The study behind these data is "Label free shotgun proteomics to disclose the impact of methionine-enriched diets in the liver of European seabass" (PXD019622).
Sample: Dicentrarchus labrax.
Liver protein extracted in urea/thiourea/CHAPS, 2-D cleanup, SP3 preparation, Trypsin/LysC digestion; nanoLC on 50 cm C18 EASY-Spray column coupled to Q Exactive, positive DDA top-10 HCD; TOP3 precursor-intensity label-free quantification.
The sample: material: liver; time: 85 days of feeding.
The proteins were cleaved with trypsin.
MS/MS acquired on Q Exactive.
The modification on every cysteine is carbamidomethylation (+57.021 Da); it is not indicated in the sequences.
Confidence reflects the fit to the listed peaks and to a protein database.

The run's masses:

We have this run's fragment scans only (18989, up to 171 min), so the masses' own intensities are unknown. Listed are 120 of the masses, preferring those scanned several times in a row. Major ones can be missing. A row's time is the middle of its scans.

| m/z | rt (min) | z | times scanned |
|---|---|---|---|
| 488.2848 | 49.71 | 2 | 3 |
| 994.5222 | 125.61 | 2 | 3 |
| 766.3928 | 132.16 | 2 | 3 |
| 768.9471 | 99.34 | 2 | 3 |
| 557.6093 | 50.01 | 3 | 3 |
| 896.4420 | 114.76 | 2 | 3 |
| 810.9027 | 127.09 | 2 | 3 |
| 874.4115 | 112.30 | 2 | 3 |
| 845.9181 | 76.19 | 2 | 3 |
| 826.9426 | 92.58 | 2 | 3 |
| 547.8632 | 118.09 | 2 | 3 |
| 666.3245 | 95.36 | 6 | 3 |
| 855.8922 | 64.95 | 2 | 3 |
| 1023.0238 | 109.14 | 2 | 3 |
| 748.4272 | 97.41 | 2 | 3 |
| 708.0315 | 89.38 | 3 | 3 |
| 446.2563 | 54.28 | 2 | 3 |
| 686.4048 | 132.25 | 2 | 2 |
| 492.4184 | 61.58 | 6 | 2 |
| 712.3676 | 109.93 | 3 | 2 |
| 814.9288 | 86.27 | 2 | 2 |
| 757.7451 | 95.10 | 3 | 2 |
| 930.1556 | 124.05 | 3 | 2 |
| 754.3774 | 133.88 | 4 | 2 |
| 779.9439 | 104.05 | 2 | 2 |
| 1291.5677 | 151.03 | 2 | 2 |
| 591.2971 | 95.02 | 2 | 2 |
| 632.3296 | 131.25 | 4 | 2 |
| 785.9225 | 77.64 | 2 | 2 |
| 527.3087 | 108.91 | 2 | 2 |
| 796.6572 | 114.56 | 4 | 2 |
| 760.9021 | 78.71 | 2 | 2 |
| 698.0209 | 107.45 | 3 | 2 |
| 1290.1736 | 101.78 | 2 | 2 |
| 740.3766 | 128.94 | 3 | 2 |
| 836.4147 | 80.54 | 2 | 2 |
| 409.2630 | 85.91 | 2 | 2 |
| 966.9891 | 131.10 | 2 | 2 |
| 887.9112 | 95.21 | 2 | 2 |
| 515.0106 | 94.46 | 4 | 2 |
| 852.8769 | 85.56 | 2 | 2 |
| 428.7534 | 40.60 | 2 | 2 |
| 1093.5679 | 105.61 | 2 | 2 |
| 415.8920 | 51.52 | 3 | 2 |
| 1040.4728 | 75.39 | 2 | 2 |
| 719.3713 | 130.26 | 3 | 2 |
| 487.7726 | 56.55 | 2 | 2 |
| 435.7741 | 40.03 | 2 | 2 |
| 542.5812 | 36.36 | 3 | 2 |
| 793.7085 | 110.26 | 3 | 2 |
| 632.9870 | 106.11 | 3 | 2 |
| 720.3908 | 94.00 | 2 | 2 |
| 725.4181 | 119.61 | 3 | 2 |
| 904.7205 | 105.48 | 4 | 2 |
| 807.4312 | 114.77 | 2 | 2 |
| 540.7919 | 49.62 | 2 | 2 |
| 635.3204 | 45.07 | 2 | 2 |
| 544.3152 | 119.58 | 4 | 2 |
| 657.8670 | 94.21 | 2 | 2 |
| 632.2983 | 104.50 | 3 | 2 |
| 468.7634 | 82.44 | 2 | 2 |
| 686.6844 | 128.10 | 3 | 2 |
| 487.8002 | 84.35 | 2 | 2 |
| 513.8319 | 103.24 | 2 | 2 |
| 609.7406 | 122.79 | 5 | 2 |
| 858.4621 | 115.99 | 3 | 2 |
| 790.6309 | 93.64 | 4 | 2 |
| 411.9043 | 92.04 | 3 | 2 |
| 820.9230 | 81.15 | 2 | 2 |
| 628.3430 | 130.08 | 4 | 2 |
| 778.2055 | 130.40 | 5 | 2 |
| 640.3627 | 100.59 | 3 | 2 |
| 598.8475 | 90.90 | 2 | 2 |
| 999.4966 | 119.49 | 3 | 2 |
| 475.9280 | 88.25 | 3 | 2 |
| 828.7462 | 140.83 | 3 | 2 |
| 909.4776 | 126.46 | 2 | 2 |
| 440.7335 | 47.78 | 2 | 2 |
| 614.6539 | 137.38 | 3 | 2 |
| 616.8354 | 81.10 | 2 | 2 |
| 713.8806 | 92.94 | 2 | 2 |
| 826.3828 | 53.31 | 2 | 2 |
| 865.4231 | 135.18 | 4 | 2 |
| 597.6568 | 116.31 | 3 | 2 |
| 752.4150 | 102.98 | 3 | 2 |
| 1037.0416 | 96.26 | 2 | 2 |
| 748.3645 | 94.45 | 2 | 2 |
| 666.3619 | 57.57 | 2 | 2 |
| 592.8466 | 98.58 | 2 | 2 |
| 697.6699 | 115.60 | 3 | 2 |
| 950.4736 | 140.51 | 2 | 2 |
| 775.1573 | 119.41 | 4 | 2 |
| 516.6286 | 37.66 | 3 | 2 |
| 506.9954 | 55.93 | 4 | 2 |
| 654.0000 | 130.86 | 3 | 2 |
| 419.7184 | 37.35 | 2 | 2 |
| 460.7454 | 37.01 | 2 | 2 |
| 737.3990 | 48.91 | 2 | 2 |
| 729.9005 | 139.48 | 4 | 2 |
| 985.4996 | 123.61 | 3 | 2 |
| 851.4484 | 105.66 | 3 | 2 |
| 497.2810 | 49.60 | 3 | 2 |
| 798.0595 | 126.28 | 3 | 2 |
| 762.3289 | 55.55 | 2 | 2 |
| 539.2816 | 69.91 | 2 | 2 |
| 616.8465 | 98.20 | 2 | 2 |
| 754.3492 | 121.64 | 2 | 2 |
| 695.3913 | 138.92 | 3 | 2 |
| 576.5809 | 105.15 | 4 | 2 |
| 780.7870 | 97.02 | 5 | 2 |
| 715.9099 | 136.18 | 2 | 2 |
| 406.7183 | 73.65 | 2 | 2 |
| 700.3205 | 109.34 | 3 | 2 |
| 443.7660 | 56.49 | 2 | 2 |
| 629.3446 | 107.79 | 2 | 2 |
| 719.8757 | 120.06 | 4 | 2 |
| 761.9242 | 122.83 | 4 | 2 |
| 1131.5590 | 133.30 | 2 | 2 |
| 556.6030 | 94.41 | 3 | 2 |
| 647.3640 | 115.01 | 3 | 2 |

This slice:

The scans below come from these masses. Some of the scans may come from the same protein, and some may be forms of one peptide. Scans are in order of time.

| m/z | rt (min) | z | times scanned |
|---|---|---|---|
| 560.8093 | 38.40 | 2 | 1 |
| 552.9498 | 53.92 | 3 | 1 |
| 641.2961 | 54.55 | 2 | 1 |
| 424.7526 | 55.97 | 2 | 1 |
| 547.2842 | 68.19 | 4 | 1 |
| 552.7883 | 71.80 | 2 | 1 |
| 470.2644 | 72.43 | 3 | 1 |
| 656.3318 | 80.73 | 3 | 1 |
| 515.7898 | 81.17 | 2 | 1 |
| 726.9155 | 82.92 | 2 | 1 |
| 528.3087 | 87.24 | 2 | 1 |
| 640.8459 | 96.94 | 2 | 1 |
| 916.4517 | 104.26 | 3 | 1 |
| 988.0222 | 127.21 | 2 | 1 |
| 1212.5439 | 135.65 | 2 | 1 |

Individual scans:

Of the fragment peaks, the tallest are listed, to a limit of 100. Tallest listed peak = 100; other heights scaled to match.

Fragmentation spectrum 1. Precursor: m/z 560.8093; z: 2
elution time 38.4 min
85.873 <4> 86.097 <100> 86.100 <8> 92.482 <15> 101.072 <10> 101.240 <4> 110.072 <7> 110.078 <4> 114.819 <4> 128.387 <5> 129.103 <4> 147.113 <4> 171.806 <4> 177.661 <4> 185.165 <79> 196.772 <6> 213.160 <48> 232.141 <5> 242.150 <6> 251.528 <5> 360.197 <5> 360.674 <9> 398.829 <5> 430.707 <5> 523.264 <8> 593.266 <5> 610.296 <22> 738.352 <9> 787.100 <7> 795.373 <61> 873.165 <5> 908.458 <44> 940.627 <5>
Explained peaks: 86.097 is L/I immonium, 185.165 is a2, 795.373 is y7, 213.160 is b2, 908.458 is y8, 610.296 is y5, 101.072 is Q immonium, 360.674 is y6-H2O^2+, 738.352 is y6, 523.264 is y4, 360.197 is y3, 593.266 is y5-NH3, 232.141 is y2
Top candidate: IVIGQSYQGR (99%)

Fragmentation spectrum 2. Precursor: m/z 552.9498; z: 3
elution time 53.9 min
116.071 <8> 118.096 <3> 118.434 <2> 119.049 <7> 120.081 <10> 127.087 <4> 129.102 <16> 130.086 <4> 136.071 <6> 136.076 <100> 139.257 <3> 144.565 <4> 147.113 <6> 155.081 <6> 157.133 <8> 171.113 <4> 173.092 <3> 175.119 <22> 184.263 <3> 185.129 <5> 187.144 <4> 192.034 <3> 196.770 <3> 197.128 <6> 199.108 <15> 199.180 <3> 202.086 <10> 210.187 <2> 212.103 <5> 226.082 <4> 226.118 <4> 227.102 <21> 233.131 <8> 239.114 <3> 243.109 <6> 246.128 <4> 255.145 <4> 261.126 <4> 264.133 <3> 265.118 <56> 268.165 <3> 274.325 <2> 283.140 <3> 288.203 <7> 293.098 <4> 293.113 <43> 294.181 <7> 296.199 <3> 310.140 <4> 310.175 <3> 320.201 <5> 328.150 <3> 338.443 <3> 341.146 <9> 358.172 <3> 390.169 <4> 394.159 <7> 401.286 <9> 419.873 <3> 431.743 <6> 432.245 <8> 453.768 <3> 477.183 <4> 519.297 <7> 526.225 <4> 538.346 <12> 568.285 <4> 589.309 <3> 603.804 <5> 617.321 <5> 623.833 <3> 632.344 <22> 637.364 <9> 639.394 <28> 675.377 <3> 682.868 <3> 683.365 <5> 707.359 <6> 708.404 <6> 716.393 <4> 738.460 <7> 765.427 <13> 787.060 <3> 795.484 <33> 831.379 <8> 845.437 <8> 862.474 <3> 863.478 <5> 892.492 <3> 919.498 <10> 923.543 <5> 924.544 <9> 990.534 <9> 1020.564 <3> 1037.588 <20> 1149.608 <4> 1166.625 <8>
Explained peaks: 136.076 is Y immonium, 265.118 is a2, 293.113 is b2, 795.484 is y7, 639.394 is y5, 632.344 is y11^2+, 175.119 is y1, 227.102 is int(PE), 1037.588 is y9, 199.108 is int(TP), 538.346 is y4, 401.286 is y3, 341.146 is int(PEN), 1166.625 is y10, 288.203 is y2, 738.460 is y6, 519.297 is y9^2+, 394.159 is b3, 243.109 is int(NQ), 320.201 is y5^2+, 923.543 is y8, 683.365 is y12^2+ iso1, 526.225 is int(PENQG), 171.113 is int(TP-CO), 310.140 is int(ETP-H2O), 1149.608 is y10-NH3, 623.833 is y11-NH3^2+, 328.150 is int(ETP), 682.868 is y12^2+, 1020.564 is y9-NH3, 239.114 is int(TH)
Top candidate: YETPENQGVTHLLR (99%)

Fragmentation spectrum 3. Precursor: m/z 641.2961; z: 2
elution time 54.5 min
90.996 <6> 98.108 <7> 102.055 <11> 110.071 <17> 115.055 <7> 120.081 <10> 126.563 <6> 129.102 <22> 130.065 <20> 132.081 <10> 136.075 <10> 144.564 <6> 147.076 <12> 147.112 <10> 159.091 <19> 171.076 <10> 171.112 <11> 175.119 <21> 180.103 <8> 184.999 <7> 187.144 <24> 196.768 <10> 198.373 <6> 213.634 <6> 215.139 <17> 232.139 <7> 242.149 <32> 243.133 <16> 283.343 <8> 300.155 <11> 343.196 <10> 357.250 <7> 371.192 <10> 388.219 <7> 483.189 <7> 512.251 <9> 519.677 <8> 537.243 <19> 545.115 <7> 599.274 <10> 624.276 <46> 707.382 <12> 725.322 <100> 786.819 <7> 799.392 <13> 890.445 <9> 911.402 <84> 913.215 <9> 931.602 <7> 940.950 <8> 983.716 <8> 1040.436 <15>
Explained peaks: 725.322 is y6, 911.402 is y7, 624.276 is y5, 242.149 is b3, 175.119 is y1, 159.091 is W immonium, 537.243 is y4, 215.139 is int(LE-CO), 243.133 is int(LE), 1040.436 is y8, 300.155 is int(GLE), 171.112 is int(GL), 102.055 is E immonium, 371.192 is b4, 343.196 is a4
Top candidate: AGLEWTSTCTR (99%)

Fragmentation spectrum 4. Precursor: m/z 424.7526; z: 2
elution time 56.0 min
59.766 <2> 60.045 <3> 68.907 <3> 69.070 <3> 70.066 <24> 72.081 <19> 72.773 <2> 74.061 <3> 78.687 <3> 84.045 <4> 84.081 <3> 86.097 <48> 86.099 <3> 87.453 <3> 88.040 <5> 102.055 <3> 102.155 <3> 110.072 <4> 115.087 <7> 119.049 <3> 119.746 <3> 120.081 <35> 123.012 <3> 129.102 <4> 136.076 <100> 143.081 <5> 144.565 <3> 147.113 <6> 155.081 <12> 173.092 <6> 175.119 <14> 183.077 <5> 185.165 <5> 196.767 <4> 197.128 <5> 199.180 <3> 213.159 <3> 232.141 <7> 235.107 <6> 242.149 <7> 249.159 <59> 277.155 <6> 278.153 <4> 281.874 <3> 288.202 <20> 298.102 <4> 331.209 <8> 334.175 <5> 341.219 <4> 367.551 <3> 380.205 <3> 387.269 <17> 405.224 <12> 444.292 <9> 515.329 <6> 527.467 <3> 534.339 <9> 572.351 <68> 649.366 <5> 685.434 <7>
Explained peaks: 136.076 is Y immonium, 572.351 is y6, 249.159 is a2, 86.097 is L/I immonium, 72.081 is V immonium, 175.119 is y1, 444.292 is y4, 331.209 is y3, 685.434 is y7, 242.149 is int(LGA), 232.141 is y2, 515.329 is y5, 277.155 is b2, 334.175 is b3, 185.165 is int(LV-CO), 341.219 is int(GALV), 213.159 is int(LV)
Top candidate: YLGALVGR (99%)

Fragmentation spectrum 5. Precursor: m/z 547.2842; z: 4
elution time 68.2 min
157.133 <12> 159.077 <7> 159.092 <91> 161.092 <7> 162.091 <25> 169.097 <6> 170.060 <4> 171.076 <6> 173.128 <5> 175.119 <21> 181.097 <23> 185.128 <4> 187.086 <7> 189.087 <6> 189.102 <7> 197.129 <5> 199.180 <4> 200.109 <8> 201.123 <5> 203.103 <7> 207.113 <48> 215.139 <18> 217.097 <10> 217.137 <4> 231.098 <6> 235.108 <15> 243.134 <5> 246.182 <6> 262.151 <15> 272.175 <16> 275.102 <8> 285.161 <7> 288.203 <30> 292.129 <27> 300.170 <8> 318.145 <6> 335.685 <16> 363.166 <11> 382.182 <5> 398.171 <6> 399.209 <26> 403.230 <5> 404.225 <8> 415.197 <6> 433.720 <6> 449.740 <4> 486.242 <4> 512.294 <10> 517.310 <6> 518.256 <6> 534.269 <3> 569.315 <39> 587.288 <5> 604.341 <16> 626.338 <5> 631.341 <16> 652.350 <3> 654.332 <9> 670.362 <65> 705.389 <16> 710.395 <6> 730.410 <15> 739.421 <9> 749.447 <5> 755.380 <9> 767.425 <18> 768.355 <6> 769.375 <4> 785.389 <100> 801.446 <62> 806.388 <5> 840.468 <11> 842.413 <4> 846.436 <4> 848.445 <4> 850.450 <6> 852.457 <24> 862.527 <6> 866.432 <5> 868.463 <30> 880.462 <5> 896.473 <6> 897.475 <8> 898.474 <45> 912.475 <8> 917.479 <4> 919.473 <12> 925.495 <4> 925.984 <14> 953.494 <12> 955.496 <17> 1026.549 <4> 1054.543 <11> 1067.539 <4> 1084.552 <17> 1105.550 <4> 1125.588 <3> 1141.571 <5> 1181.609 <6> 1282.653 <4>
Explained peaks: 785.389 is y7, 159.092 is W immonium, 670.362 is y6, 207.113 is a2, 898.474 is y8, 569.315 is y5, 399.209 is y3, 175.119 is y1, 1084.552 is y9, 272.175 is int(IW-CO), 335.685 is y6^2+, 235.108 is b2, 262.151 is y2, 925.984 is y17^2+, 157.133 is int(AI-CO), 512.294 is y4, 217.097 is b2-H2O, 897.475 is y16^2+, 200.109 is y3^2+, 300.170 is int(IW), 285.161 is y5^2+, 161.092 is int(ST-CO), 159.077 is int(TG), 318.145 is b3-H2O, 415.197 is int(WID), 189.087 is int(ST), 169.097 is int(PA), 171.076 is int(ST-H2O), 382.182 is y3-NH3, 880.462 is y8-H2O, 185.128 is int(AI), 486.242 is b10-H2O^2+, 917.479 is y17-NH3^2+, 449.740 is y8^2+, 534.269 is y9-NH3^2+, 652.350 is y6-H2O
Top candidate: FSTGGTNRPAIWIDTGIHSR (99%)

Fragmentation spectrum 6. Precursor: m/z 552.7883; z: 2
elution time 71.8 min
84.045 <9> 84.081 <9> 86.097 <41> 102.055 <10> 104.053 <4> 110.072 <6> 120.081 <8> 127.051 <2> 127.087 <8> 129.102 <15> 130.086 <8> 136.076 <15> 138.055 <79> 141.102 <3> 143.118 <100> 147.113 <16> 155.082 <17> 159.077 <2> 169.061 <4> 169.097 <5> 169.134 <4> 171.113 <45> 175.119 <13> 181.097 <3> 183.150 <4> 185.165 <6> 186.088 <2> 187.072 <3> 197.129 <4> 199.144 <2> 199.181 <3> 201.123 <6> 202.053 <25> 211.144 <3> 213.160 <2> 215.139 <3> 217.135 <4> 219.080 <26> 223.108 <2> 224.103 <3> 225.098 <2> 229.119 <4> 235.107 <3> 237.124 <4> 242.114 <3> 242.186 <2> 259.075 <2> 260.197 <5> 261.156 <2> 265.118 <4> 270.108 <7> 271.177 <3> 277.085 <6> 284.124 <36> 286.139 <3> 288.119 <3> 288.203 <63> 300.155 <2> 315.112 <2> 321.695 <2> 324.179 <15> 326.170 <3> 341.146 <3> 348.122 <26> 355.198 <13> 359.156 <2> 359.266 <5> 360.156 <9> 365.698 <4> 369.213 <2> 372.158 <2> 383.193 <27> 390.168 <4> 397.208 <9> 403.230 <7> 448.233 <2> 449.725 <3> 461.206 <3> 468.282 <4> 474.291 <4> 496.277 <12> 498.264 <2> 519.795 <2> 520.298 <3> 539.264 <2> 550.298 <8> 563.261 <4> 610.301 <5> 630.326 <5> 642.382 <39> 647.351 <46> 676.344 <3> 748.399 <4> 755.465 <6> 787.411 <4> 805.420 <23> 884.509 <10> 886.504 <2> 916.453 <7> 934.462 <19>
Explained peaks: 143.118 is a2, 288.203 is y2, 647.351 is y5, 171.113 is b2, 86.097 is L/I immonium, 805.420 is y7, 934.462 is y8, 324.179 is y5^2+, 175.119 is y1, 102.055 is E immonium, 84.045 is E-H2O immonium, 360.156 is int(PFD), 120.081 is F immonium, 550.298 is y4, 916.453 is y8-H2O, 403.230 is y3, 270.108 is int(EGT-H2O), 201.123 is int(VE-CO), 630.326 is y5-NH3, 229.119 is int(VE), 748.399 is y6, 787.411 is y7-H2O, 365.698 is y6-H2O^2+, 169.061 is int(EG-H2O), 187.072 is int(EG), 461.206 is int(TPFD), 288.119 is int(EGT), 271.177 is y2-NH3, 286.139 is int(VEG), 300.155 is b3, 159.077 is int(GT)
Top candidate: AVEGTPFDLR (99%)

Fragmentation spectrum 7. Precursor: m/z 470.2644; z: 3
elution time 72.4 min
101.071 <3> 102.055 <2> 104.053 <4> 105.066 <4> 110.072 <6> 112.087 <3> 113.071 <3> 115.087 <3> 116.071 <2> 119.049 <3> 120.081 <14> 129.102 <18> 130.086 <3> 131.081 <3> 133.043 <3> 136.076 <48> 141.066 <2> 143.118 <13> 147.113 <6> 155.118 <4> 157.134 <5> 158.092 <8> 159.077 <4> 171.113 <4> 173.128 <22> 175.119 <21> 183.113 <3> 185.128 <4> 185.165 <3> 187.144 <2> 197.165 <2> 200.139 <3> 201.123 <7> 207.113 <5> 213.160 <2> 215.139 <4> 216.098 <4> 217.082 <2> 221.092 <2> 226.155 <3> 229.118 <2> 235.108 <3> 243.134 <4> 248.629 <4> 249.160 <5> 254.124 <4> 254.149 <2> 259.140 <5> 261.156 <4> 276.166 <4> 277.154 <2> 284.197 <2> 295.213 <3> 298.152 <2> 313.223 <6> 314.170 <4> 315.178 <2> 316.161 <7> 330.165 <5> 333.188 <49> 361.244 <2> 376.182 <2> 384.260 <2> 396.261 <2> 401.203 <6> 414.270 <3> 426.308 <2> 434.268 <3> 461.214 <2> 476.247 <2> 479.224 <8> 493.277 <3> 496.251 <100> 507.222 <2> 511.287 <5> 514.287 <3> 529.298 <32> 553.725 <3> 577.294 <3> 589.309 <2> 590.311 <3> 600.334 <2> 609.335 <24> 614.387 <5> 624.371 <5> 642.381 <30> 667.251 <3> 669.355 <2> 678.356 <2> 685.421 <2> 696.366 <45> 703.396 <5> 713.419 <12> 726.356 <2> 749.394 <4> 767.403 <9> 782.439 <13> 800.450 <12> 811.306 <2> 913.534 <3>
Explained peaks: 496.251 is y4, 333.188 is y3, 136.076 is Y immonium, 696.366 is y6, 529.298 is b5, 642.381 is b6, 609.335 is y5, 173.128 is int(SL-CO), 175.119 is y1, 782.439 is b8-H2O, 713.419 is b7, 800.450 is b8, 767.403 is y7, 158.092 is y1-NH3, 479.224 is y4-NH3, 316.161 is y3-NH3, 201.123 is int(SL), 313.223 is b3, 401.203 is int(AITD), 249.160 is int(LY-CO), 330.165 is int(ITD), 511.287 is b5-H2O, 157.134 is int(AI-CO), 614.387 is a6, 259.140 is y2-NH3, 624.371 is b6-H2O, 185.128 is int(AI), 749.394 is y7-H2O, 215.139 is int(IT), 159.077 is int(AS), 276.166 is y2, 248.629 is y4^2+, 295.213 is b3-H2O, 913.534 is b9, 131.081 is int(AS-CO), 414.270 is b4, 200.139 is b2, 112.087 is R-NH3 immonium, 183.113 is b2-NH3, 678.356 is y6-H2O, 396.261 is b4-H2O, 141.066 is int(AS-H2O), 315.178 is y3-H2O, 685.421 is a7, 221.092 is int(YG), 277.154 is int(LY), 217.082 is int(TD), 187.144 is int(IT-CO), 229.118 is int(DL)
Top candidate: KAITDLASLYGTR (99%)

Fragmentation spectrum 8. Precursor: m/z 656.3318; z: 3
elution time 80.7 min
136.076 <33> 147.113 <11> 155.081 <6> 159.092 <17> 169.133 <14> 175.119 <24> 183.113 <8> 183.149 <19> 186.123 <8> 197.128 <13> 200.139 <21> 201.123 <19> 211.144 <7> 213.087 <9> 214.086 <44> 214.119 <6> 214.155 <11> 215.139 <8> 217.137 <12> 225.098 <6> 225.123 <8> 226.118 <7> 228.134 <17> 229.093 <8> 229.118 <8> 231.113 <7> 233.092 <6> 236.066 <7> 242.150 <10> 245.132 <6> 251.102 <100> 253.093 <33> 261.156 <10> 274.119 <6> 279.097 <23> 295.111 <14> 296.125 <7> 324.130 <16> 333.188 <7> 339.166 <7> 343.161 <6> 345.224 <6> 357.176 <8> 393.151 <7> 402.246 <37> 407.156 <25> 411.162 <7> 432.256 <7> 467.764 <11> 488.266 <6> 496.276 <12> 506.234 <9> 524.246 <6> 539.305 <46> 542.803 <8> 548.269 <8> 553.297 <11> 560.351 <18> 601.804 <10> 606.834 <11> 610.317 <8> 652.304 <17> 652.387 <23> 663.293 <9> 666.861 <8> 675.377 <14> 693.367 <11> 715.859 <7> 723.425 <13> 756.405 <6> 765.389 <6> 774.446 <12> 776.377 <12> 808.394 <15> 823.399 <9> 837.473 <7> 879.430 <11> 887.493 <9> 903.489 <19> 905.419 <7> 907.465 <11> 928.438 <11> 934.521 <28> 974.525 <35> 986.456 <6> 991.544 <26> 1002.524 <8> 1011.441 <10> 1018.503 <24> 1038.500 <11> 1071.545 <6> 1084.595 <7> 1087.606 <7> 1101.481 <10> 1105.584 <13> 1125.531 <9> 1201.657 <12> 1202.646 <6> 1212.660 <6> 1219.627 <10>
Explained peaks: 251.102 is a2, 539.305 is y5, 402.246 is y4, 974.525 is y10-NH3, 136.076 is Y immonium, 934.521 is y9, 991.544 is y10, 407.156 is b3, 175.119 is y1, 652.387 is y6, 279.097 is b2, 228.134 is int(GGL), 723.425 is y7, 1105.584 is y11, 496.276 is y10^2+, 467.764 is y9^2+, 553.297 is y11^2+, 601.804 is y12-NH3^2+, 1219.627 is y12, 610.317 is y12^2+, 357.176 is int(QLD), 666.861 is y13^2+, 715.859 is y14-NH3^2+, 837.473 is y8, 345.224 is y3, 343.161 is int(DIN)
Top candidate: DYQLDINNGPNALHGGLR (99%)
Likely also present: DHASIQINIAEVDKVTGR [z=3] - 253.093 is b2, 324.130 is b3, 333.188 is y3, 411.162 is b4, 432.256 is y4, 524.246 is b5, 560.351 is y5, 652.304 is b6, 675.377 is y6, 765.389 is b7, 774.446 is y7, 879.430 is b8, 903.489 is y8, 1087.606 is y10, 1201.657 is y11

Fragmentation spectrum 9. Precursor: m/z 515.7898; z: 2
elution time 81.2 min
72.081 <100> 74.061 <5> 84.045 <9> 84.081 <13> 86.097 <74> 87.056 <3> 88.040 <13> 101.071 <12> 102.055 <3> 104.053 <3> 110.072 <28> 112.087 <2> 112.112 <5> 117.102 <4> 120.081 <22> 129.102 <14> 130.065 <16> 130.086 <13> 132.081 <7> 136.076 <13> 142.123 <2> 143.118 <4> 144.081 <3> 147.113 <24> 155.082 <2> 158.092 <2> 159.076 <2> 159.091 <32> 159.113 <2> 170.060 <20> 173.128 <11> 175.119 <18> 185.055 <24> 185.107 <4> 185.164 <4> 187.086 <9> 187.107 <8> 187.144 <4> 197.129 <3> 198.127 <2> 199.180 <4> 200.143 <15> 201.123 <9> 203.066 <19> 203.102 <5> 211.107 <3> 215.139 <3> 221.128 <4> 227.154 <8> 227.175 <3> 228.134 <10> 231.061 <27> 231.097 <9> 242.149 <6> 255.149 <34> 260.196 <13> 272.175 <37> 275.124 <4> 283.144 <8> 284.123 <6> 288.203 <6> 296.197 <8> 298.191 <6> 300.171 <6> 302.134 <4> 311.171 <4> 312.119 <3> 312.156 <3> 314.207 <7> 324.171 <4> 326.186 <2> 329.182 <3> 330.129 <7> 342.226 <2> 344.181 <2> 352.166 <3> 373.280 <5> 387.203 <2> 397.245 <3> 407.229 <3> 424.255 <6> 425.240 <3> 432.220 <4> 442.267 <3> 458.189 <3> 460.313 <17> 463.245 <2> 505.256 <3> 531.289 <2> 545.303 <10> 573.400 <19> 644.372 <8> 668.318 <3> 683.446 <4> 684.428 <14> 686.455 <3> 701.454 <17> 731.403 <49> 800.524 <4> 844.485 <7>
Explained peaks: 72.081 is V immonium, 86.097 is L/I immonium, 231.061 is b2, 147.113 is y1, 203.066 is a2, 573.400 is y5, 460.313 is y4, 701.454 is y6, 129.102 is y1-H2O, 684.428 is y6-NH3, 260.196 is y2, 88.040 is a1, 84.081 is K-NH3 immonium, 130.086 is y1-NH3, 101.071 is Q immonium, 84.045 is Q-NH3 immonium, 296.197 is int(LSL-H2O), 330.129 is b3, 314.207 is int(LSL), 373.280 is y3, 800.524 is y7, 683.446 is y6-H2O, 302.134 is a3, 311.171 is int(QLS-H2O), 442.267 is int(QLSL), 458.189 is b4, 312.119 is b3-H2O, 329.182 is int(QLS), 342.226 is y6-H2O^2+
Top candidate: DDVQLSLIK (90%)

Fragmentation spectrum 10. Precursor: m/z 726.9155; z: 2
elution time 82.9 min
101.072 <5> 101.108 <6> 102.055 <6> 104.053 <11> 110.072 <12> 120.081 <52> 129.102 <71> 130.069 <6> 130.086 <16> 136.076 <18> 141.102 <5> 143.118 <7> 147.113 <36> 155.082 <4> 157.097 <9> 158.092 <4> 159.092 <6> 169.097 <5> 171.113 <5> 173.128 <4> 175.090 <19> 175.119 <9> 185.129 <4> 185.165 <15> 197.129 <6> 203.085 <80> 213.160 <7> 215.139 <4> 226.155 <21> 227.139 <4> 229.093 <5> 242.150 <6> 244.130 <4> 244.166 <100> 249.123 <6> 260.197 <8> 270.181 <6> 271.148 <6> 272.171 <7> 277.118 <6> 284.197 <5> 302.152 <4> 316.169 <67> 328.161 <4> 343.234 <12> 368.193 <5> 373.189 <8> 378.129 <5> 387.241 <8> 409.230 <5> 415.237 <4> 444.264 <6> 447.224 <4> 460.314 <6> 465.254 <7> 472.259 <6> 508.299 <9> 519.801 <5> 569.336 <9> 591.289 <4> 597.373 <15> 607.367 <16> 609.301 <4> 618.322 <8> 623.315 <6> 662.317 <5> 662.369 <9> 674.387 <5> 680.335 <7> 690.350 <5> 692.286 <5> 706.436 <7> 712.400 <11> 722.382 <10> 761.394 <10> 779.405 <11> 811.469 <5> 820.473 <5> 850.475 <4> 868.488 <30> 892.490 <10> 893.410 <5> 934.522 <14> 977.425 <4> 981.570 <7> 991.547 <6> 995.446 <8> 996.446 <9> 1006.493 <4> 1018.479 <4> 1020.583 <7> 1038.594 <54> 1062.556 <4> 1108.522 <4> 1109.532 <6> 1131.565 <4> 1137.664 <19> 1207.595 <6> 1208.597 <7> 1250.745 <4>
Explained peaks: 203.085 is b2, 129.102 is y1-H2O, 316.169 is b3, 1038.594 is y10, 147.113 is y1, 868.488 is y8, 1137.664 is y11, 175.090 is a2, 130.086 is y1-NH3, 597.373 is y5, 110.072 is H immonium, 712.400 is y6, 104.053 is M immonium, 569.336 is y11^2+, 260.197 is y2, 387.241 is a4, 1020.583 is y10-H2O, 981.570 is y9, 270.181 is int(LVG), 472.259 is b5, 460.314 is y4, 444.264 is a5, 101.108 is K immonium, 811.469 is y7, 519.801 is y10^2+, 284.197 is int(ALV), 1250.745 is y12, 415.237 is b4, 850.475 is y8-H2O
Top candidate: MALVGLGVDHTVLK (99%)

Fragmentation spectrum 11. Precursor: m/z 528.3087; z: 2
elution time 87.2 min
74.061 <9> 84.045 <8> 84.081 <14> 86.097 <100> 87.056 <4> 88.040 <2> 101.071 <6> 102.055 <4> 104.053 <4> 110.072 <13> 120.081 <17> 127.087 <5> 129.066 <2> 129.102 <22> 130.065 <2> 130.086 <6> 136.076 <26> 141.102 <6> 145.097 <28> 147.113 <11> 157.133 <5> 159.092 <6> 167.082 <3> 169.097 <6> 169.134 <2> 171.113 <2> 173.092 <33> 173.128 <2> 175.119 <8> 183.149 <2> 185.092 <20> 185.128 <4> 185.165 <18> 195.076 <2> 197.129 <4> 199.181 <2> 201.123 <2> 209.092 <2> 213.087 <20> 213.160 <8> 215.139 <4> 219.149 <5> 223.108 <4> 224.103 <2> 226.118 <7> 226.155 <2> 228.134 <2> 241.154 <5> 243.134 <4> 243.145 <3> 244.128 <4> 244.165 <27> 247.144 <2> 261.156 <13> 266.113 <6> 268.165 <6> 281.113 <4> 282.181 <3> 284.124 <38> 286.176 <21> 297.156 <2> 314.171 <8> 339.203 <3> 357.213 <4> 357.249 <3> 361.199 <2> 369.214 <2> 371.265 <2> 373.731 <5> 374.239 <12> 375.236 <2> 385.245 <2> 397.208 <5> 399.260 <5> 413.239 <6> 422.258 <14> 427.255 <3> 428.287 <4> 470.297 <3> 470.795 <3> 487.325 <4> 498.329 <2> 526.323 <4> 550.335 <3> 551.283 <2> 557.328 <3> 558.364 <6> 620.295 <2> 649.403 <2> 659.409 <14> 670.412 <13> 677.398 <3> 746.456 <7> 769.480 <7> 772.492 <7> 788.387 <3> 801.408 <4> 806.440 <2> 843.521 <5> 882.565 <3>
Explained peaks: 86.097 is L/I immonium, 284.124 is b3, 129.102 is y1-H2O, 213.087 is b2, 185.092 is a2, 84.081 is K-NH3 immonium, 659.409 is y6, 261.156 is y2, 374.239 is y3, 147.113 is y1, 74.061 is T immonium, 772.492 is y7, 266.113 is b3-H2O, 130.086 is y1-NH3, 558.364 is y5, 397.208 is b4, 399.260 is int(LTAI), 87.056 is N immonium, 357.213 is y3-NH3, 244.128 is y2-NH3, 487.325 is y4, 470.795 is y9^2+, 282.181 is int(PAL), 470.297 is y4-NH3, 243.145 is y2-H2O, 551.283 is b6-H2O, 195.076 is b2-H2O, 88.040 is a1, 369.214 is a4
Top candidate: DPALTAILNK (99%)
Likely also present: TALVLEALPK [z=2] - 173.092 is b2, 244.165 is y2, 286.176 is b3, 357.249 is y3, 385.245 is b4, 428.287 is y4, 498.329 is b5, 557.328 is y5, 670.412 is y6, 769.480 is y7, 882.565 is y8

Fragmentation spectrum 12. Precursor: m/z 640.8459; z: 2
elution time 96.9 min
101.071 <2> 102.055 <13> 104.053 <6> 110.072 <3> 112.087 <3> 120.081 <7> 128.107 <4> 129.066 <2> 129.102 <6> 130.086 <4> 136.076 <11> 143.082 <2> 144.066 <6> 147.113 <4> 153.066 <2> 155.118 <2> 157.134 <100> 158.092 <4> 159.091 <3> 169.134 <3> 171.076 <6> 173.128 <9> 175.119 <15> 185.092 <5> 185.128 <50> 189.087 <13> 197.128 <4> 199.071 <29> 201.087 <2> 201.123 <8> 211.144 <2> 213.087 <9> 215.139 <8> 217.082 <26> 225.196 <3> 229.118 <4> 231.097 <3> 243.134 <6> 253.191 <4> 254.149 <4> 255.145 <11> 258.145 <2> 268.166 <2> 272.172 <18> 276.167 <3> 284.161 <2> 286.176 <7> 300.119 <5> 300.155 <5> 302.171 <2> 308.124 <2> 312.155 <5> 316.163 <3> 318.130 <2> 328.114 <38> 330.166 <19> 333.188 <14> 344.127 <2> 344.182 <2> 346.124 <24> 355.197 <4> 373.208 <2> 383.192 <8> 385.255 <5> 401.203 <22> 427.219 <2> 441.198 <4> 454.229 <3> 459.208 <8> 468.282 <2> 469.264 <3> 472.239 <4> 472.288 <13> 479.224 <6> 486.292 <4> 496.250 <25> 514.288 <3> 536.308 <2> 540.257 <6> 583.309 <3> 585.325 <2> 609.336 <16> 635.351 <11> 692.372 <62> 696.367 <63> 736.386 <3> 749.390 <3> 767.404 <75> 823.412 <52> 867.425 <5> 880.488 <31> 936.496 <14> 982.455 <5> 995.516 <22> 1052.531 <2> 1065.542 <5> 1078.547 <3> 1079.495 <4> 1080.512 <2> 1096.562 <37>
Relative to scan 7, this peptide measures about 128.09 Da lighter. Recurring here: that scan's y1, y2, y3, y4, y5, y6 and y7. Shifted by that mass: that scan's b3 to 185.128 (b2 here), b4 to 286.176 (b3 here), b5 to 401.203 (b4 here), b6 to 514.288 (b5 here), b7 to 585.325 (b6 here).
Explained peaks: 157.134 is a2, 767.404 is y7, 696.367 is y6, 185.128 is b2, 1096.562 is y10, 880.488 is y8, 199.071 is int(TD-H2O), 217.082 is int(TD), 496.250 is y4, 401.203 is b4, 995.516 is y9, 330.166 is int(ITD), 609.336 is y5, 175.119 is y1, 333.188 is y3, 189.087 is int(TD-CO), 136.076 is Y immonium, 383.192 is b4-H2O, 215.139 is int(IT), 286.176 is b3, 479.224 is y4-NH3, 312.155 is int(ITD-H2O), 300.155 is int(DLA), 197.128 is int(IT-H2O), 486.292 is a5, 158.092 is y1-NH3, 229.118 is int(DL), 514.288 is b5, 276.167 is y2, 749.390 is y7-H2O, 112.087 is R-NH3 immonium, 316.163 is y3-NH3, 1078.547 is y10-H2O, 268.166 is b3-H2O, 373.208 is a4, 585.325 is b6
Top candidate: AITDLASLYGTR (99%)
Likely also present: VTPDMAEFLEK [z=2] - 147.113 is y1, 201.123 is b2, 536.308 is y4, 736.386 is y6, 867.425 is y7, 982.455 is y8

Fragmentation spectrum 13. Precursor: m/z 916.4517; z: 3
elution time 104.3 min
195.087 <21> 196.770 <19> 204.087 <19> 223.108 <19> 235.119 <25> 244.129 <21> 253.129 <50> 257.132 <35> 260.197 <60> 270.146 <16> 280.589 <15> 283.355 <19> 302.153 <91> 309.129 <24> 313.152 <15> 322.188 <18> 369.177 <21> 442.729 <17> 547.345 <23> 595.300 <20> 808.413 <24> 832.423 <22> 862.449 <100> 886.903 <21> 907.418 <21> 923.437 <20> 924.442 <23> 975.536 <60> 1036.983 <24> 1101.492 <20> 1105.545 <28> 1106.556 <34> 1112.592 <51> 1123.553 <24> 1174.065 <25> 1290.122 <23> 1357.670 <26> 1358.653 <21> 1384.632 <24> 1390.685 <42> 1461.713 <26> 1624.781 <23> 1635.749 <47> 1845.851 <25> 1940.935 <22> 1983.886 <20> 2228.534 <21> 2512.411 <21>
Explained peaks: 862.449 is y8, 302.153 is b3, 260.197 is y2, 975.536 is y9, 1112.592 is y10, 1635.749 is b15, 1390.685 is y12, 1106.556 is b11-H2O iso1, 1105.545 is b11-H2O, 1357.670 is b13, 1461.713 is y13, 1174.065 is y21^2+, 309.129 is int(GHN), 1123.553 is b11, 808.413 is b8, 924.442 is b9 iso1, 547.345 is y5, 1624.781 is y14, 886.903 is b16^2+, 195.087 is int(GH), 595.300 is b6, 923.437 is b9
Top candidate: VAMVGHNVDLSYAYDHLGEETSVLK (99%)

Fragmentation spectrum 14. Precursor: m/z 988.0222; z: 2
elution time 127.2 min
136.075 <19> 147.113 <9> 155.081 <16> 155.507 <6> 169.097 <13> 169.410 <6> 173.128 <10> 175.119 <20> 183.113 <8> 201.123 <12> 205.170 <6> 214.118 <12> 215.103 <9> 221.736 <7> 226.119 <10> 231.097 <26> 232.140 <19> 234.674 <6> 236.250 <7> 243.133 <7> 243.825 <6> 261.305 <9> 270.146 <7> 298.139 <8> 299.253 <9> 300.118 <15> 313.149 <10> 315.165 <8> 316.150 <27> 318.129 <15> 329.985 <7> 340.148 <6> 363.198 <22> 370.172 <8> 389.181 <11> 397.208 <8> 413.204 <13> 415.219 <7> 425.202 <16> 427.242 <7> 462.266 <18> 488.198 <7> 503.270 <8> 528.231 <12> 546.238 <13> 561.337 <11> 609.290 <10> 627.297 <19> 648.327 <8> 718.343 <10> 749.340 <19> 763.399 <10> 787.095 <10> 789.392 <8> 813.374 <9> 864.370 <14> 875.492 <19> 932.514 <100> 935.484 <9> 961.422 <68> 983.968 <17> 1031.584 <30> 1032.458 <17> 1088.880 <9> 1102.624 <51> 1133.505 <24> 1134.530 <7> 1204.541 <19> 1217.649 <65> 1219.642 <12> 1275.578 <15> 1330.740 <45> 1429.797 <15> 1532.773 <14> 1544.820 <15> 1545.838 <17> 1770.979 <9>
Explained peaks: 932.514 is y9, 1217.649 is y12, 1102.624 is y11, 1330.740 is y13, 1031.584 is y10, 316.150 is int(SID), 231.097 is b2, 363.198 is y3, 175.119 is y1, 627.297 is b6-H2O, 875.492 is y8, 462.266 is y4, 1429.797 is y14, 318.129 is b3, 1544.820 is y15, 300.118 is b3-H2O, 546.238 is b5, 413.204 is b4-H2O, 201.123 is int(SI), 528.231 is b5-H2O, 561.337 is y5, 173.128 is int(SI-CO), 215.103 is int(DV), 183.113 is int(SI-H2O), 315.165 is int(SNI), 298.139 is int(SID-H2O), 415.219 is int(SIDV)
Top candidate: TESIDVLDAVGSNIVVSTR (99%)

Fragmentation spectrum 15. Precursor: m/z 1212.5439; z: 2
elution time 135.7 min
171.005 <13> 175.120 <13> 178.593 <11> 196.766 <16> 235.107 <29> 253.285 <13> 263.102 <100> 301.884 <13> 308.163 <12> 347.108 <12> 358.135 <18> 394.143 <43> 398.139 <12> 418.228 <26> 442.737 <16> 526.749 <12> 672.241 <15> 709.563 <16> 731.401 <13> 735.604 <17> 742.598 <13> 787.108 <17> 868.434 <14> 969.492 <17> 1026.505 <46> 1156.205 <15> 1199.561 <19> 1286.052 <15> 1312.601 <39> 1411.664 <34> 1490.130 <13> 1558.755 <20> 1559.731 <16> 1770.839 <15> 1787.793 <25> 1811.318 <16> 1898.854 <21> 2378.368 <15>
Explained peaks: no ion series assigned
Top candidate: no confident match

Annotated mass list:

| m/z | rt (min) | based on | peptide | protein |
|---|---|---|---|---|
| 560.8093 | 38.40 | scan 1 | IVIGQSYQGR | cpa5 |
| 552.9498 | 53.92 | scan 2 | YETPENQGVTHLLR | uqcrc2b |
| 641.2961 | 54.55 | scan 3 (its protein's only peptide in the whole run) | AGLEWTSTCTR | dpt (rests on one peptide) |
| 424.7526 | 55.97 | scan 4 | YLGALVGR | galm |
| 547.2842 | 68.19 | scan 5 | FSTGGTNRPAIWIDTGIHSR | cpa5 |
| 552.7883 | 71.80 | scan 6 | AVEGTPFDLR | galm |
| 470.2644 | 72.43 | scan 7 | KAITDLASLYGTR | cpa5 |
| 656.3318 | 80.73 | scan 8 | DYQLDINNGPNALHGGLR | galm |
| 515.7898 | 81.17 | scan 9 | DDVQLSLIK | cpa5 |
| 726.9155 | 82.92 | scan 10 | MALVGLGVDHTVLK | uqcrc2b |
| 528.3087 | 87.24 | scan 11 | DPALTAILNK | cpa5 |
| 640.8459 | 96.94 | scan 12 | AITDLASLYGTR | cpa5 |
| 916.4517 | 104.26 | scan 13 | VAMVGHNVDLSYAYDHLGEETSVLK | NADH-ubiquinone oxidoreductase 75 kDa subunit, mitochondrial (A0A8C4P134) |
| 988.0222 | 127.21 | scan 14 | TESIDVLDAVGSNIVVSTR | NADH-ubiquinone oxidoreductase 75 kDa subunit, mitochondrial (A0A8C4P134) |
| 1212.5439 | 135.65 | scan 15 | unlabelled | - |

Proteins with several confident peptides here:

- Scans 1, 5, 7, 9, 11 and 12: 6 peptides of Carboxypeptidase A1 (cpa5, A0A8C4HYF2). These scans cover residues 33-41, 149-158, 165-184, 206-215 and 338-350 of its 422 residues.
- Scans 2 and 10: 2 peptides of Ubiquinol-cytochrome c reductase core protein 2b (uqcrc2b, A0A8C4GX92). These scans cover residues 77-90 and 224-237 of its 459 residues.
- Scans 4, 6 and 8: 3 peptides of Aldose 1-epimerase (galm, A0A8P4G2Z2). These scans cover residues 70-77, 93-110 and 215-224 of its 344 residues.
- Scans 13 and 14: 2 peptides of NADH-ubiquinone oxidoreductase 75 kDa subunit, mitochondrial (A0A8C4P134). These scans cover residues 265-283 and 446-470 of its 745 residues.